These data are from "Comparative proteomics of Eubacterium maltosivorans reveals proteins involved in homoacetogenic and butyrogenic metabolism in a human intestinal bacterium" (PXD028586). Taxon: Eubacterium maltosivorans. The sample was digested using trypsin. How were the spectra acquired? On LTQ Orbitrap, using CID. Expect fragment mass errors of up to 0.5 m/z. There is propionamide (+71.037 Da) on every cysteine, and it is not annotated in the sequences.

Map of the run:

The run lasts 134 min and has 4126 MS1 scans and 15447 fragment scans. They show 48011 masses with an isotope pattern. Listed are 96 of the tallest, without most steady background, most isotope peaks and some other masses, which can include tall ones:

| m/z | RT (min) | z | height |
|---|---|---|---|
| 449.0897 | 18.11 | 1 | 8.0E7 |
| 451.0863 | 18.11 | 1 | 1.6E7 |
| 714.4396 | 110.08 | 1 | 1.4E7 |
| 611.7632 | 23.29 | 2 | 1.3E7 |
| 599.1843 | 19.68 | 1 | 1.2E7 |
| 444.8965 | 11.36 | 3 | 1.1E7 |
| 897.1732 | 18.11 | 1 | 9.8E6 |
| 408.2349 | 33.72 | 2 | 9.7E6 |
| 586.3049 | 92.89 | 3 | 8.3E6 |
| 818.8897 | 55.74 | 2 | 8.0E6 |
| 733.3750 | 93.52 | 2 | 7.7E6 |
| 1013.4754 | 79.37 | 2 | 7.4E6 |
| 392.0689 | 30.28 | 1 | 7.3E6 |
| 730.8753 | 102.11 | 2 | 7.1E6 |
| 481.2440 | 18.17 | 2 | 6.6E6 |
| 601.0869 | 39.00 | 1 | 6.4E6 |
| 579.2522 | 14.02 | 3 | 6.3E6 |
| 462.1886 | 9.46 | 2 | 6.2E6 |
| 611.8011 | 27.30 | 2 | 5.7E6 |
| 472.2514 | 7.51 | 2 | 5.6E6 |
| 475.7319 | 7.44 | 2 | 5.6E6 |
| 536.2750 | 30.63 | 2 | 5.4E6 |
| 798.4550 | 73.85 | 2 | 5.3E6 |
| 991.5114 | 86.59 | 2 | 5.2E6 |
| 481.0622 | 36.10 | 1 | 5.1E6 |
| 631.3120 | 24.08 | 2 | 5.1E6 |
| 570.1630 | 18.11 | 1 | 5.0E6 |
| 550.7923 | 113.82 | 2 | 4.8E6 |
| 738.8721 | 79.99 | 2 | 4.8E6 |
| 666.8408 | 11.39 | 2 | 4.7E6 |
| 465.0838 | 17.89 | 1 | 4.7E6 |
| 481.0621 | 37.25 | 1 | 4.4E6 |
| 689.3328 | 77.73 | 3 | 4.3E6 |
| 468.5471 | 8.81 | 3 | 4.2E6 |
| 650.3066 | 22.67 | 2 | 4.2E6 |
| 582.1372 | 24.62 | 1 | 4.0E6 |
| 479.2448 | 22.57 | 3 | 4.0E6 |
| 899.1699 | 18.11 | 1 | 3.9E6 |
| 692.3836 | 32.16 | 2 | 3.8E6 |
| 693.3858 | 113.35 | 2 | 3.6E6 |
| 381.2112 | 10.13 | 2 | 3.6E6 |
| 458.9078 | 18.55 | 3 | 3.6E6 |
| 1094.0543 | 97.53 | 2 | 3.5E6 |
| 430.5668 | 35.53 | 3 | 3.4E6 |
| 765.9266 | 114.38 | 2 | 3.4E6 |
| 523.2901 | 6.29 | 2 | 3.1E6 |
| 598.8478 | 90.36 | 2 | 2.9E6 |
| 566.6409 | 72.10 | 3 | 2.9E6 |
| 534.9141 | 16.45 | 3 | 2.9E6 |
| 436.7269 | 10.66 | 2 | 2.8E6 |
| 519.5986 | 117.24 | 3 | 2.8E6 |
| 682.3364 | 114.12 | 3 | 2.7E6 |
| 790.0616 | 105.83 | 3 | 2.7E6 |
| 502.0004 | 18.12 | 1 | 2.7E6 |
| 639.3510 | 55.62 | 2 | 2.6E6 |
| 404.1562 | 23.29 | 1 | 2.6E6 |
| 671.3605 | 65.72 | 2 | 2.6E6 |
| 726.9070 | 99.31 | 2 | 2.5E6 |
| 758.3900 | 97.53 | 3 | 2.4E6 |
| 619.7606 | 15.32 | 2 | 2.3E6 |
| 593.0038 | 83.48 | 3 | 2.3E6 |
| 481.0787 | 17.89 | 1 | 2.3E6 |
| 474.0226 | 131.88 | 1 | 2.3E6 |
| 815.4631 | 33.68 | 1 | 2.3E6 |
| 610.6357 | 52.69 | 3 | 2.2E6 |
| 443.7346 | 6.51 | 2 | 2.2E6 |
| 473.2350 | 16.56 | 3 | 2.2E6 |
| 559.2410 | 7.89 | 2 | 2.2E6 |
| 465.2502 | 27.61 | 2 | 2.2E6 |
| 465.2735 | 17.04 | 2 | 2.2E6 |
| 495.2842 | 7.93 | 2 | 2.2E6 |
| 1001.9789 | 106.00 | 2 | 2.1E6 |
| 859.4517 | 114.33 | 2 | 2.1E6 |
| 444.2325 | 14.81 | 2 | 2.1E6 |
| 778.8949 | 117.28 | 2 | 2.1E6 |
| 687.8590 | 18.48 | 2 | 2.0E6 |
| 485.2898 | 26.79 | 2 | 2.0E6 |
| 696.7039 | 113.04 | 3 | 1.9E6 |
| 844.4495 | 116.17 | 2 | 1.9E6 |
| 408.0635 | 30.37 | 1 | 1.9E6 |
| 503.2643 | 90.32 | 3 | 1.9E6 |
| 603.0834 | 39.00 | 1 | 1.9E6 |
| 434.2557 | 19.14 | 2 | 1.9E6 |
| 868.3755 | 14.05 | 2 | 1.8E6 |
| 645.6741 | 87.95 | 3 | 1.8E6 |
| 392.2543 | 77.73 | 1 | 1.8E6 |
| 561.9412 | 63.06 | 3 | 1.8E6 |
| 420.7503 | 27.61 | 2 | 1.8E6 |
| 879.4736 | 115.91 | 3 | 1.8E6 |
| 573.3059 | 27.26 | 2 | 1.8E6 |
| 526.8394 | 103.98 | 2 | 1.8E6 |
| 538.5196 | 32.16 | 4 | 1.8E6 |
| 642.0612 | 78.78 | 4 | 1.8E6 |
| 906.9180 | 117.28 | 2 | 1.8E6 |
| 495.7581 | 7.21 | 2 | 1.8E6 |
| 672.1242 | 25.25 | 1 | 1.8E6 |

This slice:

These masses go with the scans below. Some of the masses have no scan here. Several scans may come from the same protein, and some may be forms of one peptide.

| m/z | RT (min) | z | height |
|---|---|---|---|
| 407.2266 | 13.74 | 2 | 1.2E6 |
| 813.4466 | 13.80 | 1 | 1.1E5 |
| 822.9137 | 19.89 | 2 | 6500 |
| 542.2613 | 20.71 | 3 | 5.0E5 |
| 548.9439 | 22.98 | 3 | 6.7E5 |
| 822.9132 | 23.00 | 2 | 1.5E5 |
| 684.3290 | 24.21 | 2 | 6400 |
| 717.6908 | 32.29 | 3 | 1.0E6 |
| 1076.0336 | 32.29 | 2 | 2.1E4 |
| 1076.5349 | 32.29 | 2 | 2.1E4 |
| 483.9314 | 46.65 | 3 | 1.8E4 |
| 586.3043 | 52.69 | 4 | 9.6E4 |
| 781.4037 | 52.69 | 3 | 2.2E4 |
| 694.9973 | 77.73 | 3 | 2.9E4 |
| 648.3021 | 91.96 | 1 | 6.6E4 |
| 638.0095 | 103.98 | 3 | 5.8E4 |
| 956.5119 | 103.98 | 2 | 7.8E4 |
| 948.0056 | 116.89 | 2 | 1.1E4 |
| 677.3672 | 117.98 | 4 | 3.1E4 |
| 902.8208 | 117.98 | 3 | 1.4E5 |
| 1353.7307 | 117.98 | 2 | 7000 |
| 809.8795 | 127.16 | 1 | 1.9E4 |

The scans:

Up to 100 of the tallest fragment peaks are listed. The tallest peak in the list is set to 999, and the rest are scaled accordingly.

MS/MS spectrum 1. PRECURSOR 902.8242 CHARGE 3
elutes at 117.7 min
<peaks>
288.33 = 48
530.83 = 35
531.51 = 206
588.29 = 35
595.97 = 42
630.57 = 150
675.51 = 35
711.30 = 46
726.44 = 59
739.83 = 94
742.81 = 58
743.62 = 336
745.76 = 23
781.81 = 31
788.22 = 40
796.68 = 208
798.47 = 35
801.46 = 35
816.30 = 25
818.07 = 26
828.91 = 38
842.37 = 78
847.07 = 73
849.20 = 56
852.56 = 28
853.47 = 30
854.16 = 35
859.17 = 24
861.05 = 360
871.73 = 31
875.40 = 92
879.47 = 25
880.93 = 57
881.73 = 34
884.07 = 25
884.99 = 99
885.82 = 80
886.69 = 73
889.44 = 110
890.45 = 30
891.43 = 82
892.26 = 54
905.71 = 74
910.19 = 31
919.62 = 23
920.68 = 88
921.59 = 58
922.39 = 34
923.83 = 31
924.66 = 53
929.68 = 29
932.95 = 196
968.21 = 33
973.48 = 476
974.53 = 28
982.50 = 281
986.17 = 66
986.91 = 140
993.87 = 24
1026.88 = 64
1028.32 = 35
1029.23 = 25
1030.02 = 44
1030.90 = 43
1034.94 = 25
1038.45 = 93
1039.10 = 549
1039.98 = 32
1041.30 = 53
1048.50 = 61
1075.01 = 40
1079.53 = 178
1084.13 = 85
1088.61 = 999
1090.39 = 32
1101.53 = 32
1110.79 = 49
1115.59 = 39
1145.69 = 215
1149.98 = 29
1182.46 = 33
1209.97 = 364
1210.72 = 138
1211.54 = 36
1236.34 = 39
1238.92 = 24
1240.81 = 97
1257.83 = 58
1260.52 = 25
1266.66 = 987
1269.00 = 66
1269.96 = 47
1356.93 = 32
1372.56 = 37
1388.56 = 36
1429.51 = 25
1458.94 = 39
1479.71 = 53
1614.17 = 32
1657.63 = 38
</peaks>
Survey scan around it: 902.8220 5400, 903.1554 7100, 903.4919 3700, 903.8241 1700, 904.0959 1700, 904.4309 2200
Candidate: AIEEPVRQIAENAGLEGSVIVNELR (very high, 99%)
Fragment ions:
- y(2), 288.33
- y(4), 531.51
- y(5), 630.57
- b(14)^2+, 739.83
- y(6), 743.62
- b(15)^2+, 796.68
- b(16)^2+, 861.05
- b(17)^2+, 889.44
- b(8)-H2O, 905.71
- y(8), 929.68
- b(18)^2+, 932.95
- b(19)^2+, 982.50
- y(9), 986.91
- y(19)^2+, 1034.94
- b(20)^2+, 1039.10
- y(20)^2+, 1084.13
- b(21)^2+, 1088.61
- b(22)^2+, 1145.69
- b(23)^2+, 1209.97
- b(24)^2+, 1266.66
- y(13), 1356.93

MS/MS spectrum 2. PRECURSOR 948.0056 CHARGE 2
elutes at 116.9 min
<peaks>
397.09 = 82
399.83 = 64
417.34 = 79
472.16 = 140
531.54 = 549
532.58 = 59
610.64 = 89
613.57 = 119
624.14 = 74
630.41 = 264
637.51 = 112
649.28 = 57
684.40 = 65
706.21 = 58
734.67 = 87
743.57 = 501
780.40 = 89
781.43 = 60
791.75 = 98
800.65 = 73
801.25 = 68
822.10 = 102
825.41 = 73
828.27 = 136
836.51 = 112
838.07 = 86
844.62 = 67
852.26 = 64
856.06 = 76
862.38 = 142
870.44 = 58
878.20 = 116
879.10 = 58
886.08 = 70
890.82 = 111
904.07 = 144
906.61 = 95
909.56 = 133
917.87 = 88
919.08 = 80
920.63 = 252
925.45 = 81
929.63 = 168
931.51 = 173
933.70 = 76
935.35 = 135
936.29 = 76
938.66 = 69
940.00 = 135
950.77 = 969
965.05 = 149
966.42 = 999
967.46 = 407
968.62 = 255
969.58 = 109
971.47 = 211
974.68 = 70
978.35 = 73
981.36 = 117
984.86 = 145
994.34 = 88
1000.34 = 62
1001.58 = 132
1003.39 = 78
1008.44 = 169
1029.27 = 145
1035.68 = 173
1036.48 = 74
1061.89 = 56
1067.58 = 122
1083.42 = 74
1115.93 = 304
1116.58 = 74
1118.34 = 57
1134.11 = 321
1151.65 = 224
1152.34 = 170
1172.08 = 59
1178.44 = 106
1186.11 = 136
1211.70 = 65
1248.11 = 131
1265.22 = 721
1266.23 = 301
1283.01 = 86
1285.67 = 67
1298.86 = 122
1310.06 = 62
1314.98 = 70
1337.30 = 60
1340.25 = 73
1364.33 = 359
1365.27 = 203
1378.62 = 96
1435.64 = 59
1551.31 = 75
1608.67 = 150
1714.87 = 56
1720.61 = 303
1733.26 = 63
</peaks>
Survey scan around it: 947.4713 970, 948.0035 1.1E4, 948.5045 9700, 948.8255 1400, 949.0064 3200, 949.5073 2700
Relative to scan 1, this peptide measures about 811.45 Da lighter. The peaks in common include scan 1's y(4), y(5), y(6) and y(8).
Candidate: (pyro)-QIAENAGLEGSVIVNELR (high, 90%)
Fragment ions:
- a(4), 397.09
- y(3), 417.34
- y(4), 531.54
- y(4) isotope, 532.58
- y(5), 630.41
- b(7)-H2O, 649.28
- y(6), 743.57
- b(8), 780.40
- y(15)^2+, 800.65
- y(7)-NH3, 825.41
- b(9), 909.56
- y(8), 929.63
- b(10), 966.42
- b(10) isotope, 967.46
- y(10), 1115.93
- y(11)-NH3, 1211.70
- y(12), 1285.67
- b(17), 1720.61

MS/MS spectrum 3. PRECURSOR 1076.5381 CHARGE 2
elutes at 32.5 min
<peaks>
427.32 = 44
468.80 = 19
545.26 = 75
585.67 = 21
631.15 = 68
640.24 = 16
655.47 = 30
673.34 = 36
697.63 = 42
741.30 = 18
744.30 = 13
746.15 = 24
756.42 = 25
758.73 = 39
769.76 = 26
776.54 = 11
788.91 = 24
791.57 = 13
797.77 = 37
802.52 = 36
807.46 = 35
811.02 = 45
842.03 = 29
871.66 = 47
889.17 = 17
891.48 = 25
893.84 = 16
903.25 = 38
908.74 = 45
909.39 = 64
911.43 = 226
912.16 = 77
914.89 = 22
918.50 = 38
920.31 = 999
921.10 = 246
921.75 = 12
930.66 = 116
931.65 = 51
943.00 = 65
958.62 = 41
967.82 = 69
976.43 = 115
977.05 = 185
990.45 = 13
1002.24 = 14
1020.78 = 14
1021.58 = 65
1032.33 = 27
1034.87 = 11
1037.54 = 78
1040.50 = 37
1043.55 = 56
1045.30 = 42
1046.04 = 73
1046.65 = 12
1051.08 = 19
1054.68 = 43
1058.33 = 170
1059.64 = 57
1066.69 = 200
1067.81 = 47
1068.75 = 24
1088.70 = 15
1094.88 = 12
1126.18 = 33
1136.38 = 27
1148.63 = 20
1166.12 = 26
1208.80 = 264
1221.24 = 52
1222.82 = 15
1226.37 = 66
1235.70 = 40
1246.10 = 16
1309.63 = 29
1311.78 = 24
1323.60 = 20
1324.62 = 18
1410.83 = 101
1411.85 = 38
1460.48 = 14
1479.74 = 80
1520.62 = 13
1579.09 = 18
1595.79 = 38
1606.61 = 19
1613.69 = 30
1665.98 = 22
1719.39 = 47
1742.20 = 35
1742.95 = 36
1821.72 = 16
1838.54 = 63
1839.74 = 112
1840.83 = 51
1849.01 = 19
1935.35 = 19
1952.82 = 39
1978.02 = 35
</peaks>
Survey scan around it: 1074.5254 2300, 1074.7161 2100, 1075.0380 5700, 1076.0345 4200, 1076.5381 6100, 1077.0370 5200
Candidate: AQIPETTSDYDKEKLQER at M+1 (very high, 99%)
Fragment ions:
- y(4), 545.26
- y(5)-H2O, 655.47
- y(5), 673.34
- y(6), 802.52
- y(14)^2+, 871.66
- y(15)-H2O^2+ or y(15)-NH3^2+, 911.43
- y(15)^2+, 920.31
- y(7), 930.66
- y(7) isotope, 931.65
- y(16)^2+, 976.43
- precursor-H2O^2+, 1066.69
- y(9), 1208.80
- y(11), 1410.83
- y(11) isotope, 1411.85
- y(13)-NH3, 1595.79

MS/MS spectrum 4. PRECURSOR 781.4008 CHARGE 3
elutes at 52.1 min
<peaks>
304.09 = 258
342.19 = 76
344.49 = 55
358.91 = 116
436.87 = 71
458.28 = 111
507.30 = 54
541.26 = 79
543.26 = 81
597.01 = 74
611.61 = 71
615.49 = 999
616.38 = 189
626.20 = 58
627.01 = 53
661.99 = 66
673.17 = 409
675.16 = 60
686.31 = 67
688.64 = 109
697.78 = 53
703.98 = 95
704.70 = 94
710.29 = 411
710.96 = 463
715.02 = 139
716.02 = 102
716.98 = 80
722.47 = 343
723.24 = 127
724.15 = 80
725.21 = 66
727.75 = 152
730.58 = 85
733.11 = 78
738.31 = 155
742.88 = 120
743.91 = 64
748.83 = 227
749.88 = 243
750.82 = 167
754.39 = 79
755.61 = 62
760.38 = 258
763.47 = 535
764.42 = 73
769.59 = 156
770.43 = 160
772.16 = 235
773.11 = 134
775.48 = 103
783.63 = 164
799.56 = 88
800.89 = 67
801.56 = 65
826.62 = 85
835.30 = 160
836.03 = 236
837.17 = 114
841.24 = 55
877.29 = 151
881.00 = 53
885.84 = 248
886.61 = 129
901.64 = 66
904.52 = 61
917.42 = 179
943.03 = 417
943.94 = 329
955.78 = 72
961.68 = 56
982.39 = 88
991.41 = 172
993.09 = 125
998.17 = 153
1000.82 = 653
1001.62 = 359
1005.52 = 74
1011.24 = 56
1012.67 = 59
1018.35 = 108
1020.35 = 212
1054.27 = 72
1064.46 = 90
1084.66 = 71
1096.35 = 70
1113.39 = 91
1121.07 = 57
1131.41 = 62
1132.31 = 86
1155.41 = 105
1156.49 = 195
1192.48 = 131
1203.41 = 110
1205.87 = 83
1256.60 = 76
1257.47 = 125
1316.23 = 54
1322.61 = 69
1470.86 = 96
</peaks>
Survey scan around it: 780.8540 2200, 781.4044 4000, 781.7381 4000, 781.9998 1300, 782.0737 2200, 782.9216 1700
Candidate: VDKDNTIIVDGQGDRAIVEER (very high, 99%)
Fragment ions:
- y(2), 304.09
- y(6)^2+, 358.91
- y(7)^2+, 436.87
- b(4), 458.28
- b(15)^3+, 543.26
- y(11)^2+, 615.49
- y(12)^2+ or b(6), 673.17
- y(19)^3+, 710.29
- y(13)^2+, 722.47
- precursor-H2O^3+, 775.48
- y(15)-H2O^2+, 826.62
- y(16)^2+, 885.84
- y(17)^2+, 943.03
- b(18)^2+, 955.78
- y(18)^2+, 1000.82
- b(19)^2+, 1020.35
- y(19)^2+, 1064.46
- b(20)^2+, 1084.66
- b(14), 1470.86

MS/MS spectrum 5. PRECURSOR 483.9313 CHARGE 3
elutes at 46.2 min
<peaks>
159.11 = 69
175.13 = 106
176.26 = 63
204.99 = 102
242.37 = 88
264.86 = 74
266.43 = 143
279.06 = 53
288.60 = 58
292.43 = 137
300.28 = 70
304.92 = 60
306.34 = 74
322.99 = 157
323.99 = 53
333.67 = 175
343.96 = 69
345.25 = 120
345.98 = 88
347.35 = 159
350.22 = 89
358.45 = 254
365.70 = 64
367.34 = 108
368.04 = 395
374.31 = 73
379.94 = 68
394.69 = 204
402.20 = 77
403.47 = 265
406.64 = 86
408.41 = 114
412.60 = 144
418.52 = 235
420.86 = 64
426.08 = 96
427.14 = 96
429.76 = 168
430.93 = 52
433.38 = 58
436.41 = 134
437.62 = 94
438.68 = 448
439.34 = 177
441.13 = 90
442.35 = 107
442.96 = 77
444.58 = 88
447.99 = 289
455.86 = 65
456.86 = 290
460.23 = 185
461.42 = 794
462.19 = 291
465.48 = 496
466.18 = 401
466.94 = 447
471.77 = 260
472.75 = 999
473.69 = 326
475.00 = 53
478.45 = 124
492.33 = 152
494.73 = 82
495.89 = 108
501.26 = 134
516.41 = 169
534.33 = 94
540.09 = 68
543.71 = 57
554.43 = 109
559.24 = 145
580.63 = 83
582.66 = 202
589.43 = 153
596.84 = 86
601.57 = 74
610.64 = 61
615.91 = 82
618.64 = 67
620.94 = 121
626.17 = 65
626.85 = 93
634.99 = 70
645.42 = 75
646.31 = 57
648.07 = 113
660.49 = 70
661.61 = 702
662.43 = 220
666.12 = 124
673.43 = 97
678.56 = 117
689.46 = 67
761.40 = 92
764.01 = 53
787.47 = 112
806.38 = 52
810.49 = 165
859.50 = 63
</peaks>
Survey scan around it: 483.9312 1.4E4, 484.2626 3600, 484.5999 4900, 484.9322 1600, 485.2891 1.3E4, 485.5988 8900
Candidate: KYRIEDALNATR (moderate, 70%); else none of these (very low, 30%)
Fragment ions:
- y(1), 175.13
- b(5)^2+, 345.98
- y(3), 347.35
- b(6)^2+, 403.47
- b(7)^2+, 438.68
- y(4), 461.42
- y(6), 645.42
- y(11)^2+, 661.61

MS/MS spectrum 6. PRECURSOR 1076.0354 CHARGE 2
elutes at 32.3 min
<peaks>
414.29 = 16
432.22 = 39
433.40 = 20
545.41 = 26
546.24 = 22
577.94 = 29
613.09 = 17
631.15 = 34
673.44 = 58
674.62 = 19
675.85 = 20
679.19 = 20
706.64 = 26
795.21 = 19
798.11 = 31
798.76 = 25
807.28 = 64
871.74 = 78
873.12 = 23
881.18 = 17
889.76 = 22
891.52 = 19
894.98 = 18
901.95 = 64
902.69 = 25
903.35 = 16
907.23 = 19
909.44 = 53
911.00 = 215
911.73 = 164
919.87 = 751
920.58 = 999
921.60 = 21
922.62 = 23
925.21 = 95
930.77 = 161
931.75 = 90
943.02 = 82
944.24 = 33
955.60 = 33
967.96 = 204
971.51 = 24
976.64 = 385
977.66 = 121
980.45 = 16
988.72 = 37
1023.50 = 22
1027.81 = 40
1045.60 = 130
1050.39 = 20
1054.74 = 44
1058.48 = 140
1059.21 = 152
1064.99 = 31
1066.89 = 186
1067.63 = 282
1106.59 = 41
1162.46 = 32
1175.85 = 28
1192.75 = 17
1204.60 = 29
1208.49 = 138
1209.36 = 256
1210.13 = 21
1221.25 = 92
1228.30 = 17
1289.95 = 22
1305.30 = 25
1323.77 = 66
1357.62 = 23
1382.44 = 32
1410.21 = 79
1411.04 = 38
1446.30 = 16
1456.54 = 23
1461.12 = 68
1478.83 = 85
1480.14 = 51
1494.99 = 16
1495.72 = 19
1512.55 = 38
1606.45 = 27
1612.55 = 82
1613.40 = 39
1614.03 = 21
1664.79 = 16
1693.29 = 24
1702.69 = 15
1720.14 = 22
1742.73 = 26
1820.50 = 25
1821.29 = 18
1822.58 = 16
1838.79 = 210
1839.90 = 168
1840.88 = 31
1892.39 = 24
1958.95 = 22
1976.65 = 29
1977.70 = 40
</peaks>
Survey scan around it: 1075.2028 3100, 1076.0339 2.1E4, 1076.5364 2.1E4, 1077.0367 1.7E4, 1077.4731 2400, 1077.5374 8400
Candidate: AQIPETTSDYDKEKLQER (very high, 99%)
Fragment ions:
- y(3), 432.22
- y(5), 673.44
- y(5) isotope, 674.62
- y(15)-H2O^2+, 911.00
- y(15)^2+, 919.87
- b(9)-H2O, 925.21
- b(9), 943.02
- y(16)^2+, 976.64
- y(8), 1045.60
- precursor-H2O^2+, 1066.89
- y(9), 1208.49
- b(11), 1221.25
- b(13), 1478.83
- b(14), 1606.45
- y(13), 1612.55
- y(13) isotope, 1613.40
- y(15), 1838.79
- y(15) isotope, 1839.90
- b(17)-H2O, 1958.95
- b(17), 1976.65
- b(17) isotope, 1977.70

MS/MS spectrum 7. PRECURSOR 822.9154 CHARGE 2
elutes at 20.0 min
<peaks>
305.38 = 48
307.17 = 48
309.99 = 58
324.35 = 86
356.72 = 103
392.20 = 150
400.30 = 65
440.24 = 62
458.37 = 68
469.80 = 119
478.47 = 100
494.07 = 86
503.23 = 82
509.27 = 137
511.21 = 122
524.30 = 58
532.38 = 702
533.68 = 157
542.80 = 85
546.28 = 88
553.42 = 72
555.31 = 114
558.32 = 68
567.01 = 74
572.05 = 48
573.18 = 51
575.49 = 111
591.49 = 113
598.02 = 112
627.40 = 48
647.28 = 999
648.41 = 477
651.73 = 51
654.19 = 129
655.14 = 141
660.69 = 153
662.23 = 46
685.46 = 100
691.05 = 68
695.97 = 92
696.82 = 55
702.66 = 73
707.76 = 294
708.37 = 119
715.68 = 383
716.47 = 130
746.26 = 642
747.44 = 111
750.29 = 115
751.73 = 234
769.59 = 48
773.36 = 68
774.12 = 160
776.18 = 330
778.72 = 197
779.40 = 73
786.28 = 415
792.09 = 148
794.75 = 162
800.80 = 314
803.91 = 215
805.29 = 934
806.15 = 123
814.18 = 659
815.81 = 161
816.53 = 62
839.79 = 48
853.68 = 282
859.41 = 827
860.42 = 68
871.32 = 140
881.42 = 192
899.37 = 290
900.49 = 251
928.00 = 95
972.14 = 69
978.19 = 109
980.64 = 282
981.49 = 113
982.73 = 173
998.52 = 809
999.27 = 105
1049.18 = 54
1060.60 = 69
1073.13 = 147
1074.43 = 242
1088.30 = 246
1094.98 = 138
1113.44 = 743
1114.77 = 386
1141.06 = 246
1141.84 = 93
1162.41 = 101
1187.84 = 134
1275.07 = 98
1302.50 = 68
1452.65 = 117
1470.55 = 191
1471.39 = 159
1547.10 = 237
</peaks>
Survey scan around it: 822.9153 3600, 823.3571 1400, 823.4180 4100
Compared with scan 4, this peptide measures about 697.36 Da lighter. Shared peaks include that scan's b(14). Moved by the same mass, divided by the ion's charge: that scan's y(18)^2+ to 651.73 (y(12)^2+ here), y(19)^2+ to 715.68 (y(13)^2+ here).
Candidate: VDKDNTIIVDGQGDR (very high, 99%)
Fragment ions:
- b(4)-H2O, 440.24
- y(5), 532.38
- b(5)-NH3, 555.31
- b(5), 572.05
- y(6), 647.28
- y(6) isotope, 648.41
- y(12)^2+, 651.73
- b(6)-H2O, 655.14
- y(13)^2+, 715.68
- y(7), 746.26
- y(7) isotope, 747.44
- y(14)^2+, 773.36
- b(7), 786.28
- precursor-H2O^2+, 814.18
- y(8), 859.41
- y(8) isotope, 860.42
- b(8)-H2O, 881.42
- b(8), 899.37
- b(9)-H2O, 980.64
- b(9), 998.52
- b(10), 1113.44
- y(12), 1302.50
- b(14)-H2O, 1452.65
- b(14), 1470.55
- b(14) isotope, 1471.39

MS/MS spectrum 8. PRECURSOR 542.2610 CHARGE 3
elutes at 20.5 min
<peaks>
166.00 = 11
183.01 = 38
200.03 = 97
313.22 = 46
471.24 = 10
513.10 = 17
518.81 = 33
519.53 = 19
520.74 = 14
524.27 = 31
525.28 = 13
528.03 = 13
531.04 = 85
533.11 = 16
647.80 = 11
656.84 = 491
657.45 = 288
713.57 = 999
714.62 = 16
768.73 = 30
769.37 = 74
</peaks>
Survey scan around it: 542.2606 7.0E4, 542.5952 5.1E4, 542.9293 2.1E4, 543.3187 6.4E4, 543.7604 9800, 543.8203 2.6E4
Candidate: AQIPETTSDYDKEK (low, 60%); else none of these (low, 40%)
Fragment ions:
- b(2)-NH3, 183.01
- b(2), 200.03
- b(3), 313.22
- y(13)^3+, 518.81
- y(11)^2+, 656.84
- y(12)^2+, 713.57

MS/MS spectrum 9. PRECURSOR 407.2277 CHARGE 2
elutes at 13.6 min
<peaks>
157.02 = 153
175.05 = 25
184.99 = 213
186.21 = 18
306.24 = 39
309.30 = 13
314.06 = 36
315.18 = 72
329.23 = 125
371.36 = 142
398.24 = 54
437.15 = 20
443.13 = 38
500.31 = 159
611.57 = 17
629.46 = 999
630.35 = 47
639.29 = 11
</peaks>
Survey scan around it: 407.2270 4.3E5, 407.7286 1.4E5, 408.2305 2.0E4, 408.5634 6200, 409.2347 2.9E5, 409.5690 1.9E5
Candidate: AIEEPVR (very high, 98%)
Fragment ions:
- a(2) or y(1)-H2O, 157.02
- y(1), 175.05
- b(2), 184.99
- y(5)-H2O^2+, 306.24
- b(3), 314.06
- y(5)^2+, 315.18
- y(3), 371.36
- precursor-H2O^2+, 398.24
- b(4), 443.13
- y(4), 500.31
- y(5), 629.46
- y(5) isotope, 630.35
- b(6), 639.29

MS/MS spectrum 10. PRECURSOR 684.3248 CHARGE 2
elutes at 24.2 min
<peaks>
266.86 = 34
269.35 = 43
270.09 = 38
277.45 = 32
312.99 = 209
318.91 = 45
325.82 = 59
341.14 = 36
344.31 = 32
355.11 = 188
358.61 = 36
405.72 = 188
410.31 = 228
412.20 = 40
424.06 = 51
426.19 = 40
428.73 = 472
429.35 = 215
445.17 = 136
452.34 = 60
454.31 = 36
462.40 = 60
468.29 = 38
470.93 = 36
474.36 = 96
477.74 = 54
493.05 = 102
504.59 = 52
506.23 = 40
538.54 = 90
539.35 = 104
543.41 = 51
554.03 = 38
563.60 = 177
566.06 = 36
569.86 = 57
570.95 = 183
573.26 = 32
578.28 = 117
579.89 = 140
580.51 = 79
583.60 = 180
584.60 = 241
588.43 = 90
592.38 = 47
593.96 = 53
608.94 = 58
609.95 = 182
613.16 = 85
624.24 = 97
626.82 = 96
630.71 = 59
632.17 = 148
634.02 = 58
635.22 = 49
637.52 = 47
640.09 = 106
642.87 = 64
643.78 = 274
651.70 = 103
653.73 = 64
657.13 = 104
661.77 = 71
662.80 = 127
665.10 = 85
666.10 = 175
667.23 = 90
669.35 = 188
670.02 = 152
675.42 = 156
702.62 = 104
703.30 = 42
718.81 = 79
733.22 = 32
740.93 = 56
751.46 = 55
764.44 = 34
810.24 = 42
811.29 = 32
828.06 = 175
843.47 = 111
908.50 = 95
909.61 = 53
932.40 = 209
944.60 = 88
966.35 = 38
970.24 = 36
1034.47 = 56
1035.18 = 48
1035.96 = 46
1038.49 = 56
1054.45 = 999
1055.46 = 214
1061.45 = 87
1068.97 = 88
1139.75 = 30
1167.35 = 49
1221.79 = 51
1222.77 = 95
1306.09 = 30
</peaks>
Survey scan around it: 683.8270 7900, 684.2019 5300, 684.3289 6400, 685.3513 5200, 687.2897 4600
Candidate: AQIPETTSDYDK (low, 40%); else none of these (low, 60%)
Fragment ions:
- b(3), 312.99
- b(4), 410.31
- b(5), 539.35
- y(10)^2+, 584.60
- precursor-H2O^2+, 675.42
- b(8)-H2O, 810.24

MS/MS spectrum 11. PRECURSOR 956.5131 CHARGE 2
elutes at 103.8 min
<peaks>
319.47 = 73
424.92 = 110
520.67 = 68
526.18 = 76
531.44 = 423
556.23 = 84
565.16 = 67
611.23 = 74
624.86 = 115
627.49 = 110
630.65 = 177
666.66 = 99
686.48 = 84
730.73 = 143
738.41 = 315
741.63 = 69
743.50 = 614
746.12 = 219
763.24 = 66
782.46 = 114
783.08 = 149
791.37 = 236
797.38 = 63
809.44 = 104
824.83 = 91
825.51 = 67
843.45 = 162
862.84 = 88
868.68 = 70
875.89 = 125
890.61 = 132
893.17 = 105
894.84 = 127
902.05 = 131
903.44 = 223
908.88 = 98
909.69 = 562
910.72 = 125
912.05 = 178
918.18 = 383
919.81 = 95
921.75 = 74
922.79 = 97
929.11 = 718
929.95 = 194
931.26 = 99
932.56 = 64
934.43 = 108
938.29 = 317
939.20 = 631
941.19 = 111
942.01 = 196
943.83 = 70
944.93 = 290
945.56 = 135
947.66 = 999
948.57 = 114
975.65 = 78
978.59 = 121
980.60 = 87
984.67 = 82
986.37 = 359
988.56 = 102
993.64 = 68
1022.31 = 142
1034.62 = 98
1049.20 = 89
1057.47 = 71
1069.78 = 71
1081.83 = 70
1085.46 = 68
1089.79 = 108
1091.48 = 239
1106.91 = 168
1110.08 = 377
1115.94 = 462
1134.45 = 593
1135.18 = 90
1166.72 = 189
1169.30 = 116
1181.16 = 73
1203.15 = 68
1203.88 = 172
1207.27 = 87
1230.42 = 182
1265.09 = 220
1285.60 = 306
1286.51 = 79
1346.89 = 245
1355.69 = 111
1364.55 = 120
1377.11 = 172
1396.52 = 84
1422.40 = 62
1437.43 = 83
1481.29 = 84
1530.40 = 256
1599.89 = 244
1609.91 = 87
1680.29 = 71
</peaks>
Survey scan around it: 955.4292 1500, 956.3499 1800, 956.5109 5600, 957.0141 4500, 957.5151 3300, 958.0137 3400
Compared with scan 2, the neutral mass is about 17.02 Da heavier. The peaks in common include that scan's y(4), y(5), y(6), y(10) and y(12). Shifted by that mass: that scan's b(8) to 797.38.
Candidate: QIAENAGLEGSVIVNELR (very high, 99%)
Fragment ions:
- y(4), 531.44
- b(5), 556.23
- b(6), 627.49
- y(5), 630.65
- y(6), 743.50
- b(8), 797.38
- y(7)-NH3, 825.51
- precursor-H2O^2+, 947.66
- y(9), 986.37
- y(10), 1115.94
- y(12), 1285.60
- y(12) isotope, 1286.51
- y(15), 1599.89

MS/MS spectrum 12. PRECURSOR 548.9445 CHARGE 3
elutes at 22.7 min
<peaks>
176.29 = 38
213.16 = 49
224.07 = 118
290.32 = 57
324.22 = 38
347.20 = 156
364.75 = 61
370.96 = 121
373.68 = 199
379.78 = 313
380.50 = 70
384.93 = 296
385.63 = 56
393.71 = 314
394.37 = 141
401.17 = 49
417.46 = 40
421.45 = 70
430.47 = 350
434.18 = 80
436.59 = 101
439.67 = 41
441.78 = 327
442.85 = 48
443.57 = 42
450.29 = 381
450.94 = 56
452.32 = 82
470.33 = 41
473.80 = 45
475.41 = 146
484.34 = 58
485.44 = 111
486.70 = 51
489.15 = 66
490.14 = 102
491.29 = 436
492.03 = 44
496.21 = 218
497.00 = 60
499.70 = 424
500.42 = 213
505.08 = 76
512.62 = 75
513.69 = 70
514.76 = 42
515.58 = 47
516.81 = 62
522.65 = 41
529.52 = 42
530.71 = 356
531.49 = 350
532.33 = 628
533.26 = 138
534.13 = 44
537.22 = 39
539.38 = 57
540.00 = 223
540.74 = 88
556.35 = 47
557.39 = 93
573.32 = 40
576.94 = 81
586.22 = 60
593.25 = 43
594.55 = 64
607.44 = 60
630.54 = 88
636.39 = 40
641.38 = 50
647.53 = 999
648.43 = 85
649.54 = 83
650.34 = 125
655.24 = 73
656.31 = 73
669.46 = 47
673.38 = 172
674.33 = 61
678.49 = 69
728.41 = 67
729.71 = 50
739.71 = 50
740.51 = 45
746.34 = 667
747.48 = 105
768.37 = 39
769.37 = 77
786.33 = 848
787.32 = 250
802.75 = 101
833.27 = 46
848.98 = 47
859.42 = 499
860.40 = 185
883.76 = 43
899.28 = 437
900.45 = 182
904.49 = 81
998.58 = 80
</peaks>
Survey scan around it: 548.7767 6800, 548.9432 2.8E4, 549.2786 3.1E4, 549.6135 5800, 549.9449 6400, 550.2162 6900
Same neutral mass as scan 7, at another charge, but 3 min later. Shared peaks include scan 7's b(7), b(9), y(5), y(6), y(7) and y(8).
Candidate: VDKDNTIIVDGQGDR (very high, 99%)
Fragment ions:
- y(3), 347.20
- y(7)^2+, 373.68
- b(7)-H2O^2+, 384.93
- b(7)^2+, 393.71
- y(8)^2+, 430.47
- b(8)^2+, 450.29
- y(4), 475.41
- b(9)^2+, 499.70
- y(5), 532.33
- y(5) isotope, 533.26
- b(10)^2+, 557.39
- b(11)-H2O^2+, 576.94
- y(6), 647.53
- y(6) isotope, 648.43
- b(6), 673.38
- b(6) isotope, 674.33
- y(7), 746.34
- y(7) isotope, 747.48
- b(7), 786.33
- b(7) isotope, 787.32
- y(8), 859.42
- y(8) isotope, 860.40
- b(9), 998.58

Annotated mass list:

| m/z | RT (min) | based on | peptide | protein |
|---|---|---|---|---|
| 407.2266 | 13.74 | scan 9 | AIEEPVR | groL |
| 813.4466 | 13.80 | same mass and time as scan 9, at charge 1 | AIEEPVR | groL |
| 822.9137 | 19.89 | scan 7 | VDKDNTIIVDGQGDR | groL |
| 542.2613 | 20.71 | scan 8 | AQIPETTSDYDKEK (uncertain) | groL, if the peptide is right |
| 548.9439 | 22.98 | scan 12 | VDKDNTIIVDGQGDR | groL |
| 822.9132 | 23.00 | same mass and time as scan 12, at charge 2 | VDKDNTIIVDGQGDR | groL |
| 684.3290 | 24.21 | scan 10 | AQIPETTSDYDK (only a guess) | groL, if the peptide is right |
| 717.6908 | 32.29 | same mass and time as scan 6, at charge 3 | AQIPETTSDYDKEKLQER | groL |
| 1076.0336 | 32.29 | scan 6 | AQIPETTSDYDKEKLQER | groL |
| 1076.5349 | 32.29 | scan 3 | AQIPETTSDYDKEKLQER at M+1 | groL |
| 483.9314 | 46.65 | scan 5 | KYRIEDALNATR (uncertain) | groL, if the peptide is right |
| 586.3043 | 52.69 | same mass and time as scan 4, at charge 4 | VDKDNTIIVDGQGDRAIVEER | groL |
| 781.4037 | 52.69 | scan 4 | VDKDNTIIVDGQGDRAIVEER | groL |
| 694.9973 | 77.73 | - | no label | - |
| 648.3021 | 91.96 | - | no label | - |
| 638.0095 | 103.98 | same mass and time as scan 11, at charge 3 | QIAENAGLEGSVIVNELR | groL |
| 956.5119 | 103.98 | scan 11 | QIAENAGLEGSVIVNELR | groL |
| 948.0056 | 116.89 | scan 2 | (pyro)-QIAENAGLEGSVIVNELR | groL |
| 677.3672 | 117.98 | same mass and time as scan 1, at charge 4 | AIEEPVRQIAENAGLEGSVIVNELR | groL |
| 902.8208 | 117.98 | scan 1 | AIEEPVRQIAENAGLEGSVIVNELR | groL |
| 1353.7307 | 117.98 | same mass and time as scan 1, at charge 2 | AIEEPVRQIAENAGLEGSVIVNELR | groL |
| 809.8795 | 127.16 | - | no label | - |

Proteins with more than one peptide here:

- Scans 1, 2, 3, 4, 6, 7, 9, 11 and 12: 6 peptides of Chaperonin GroEL (groL, A0A4P9CBZ7). These scans cover residues 323-343, 349-366 and 445-469 of its 542 residues. Scans 5, 8 and 10 may belong here too.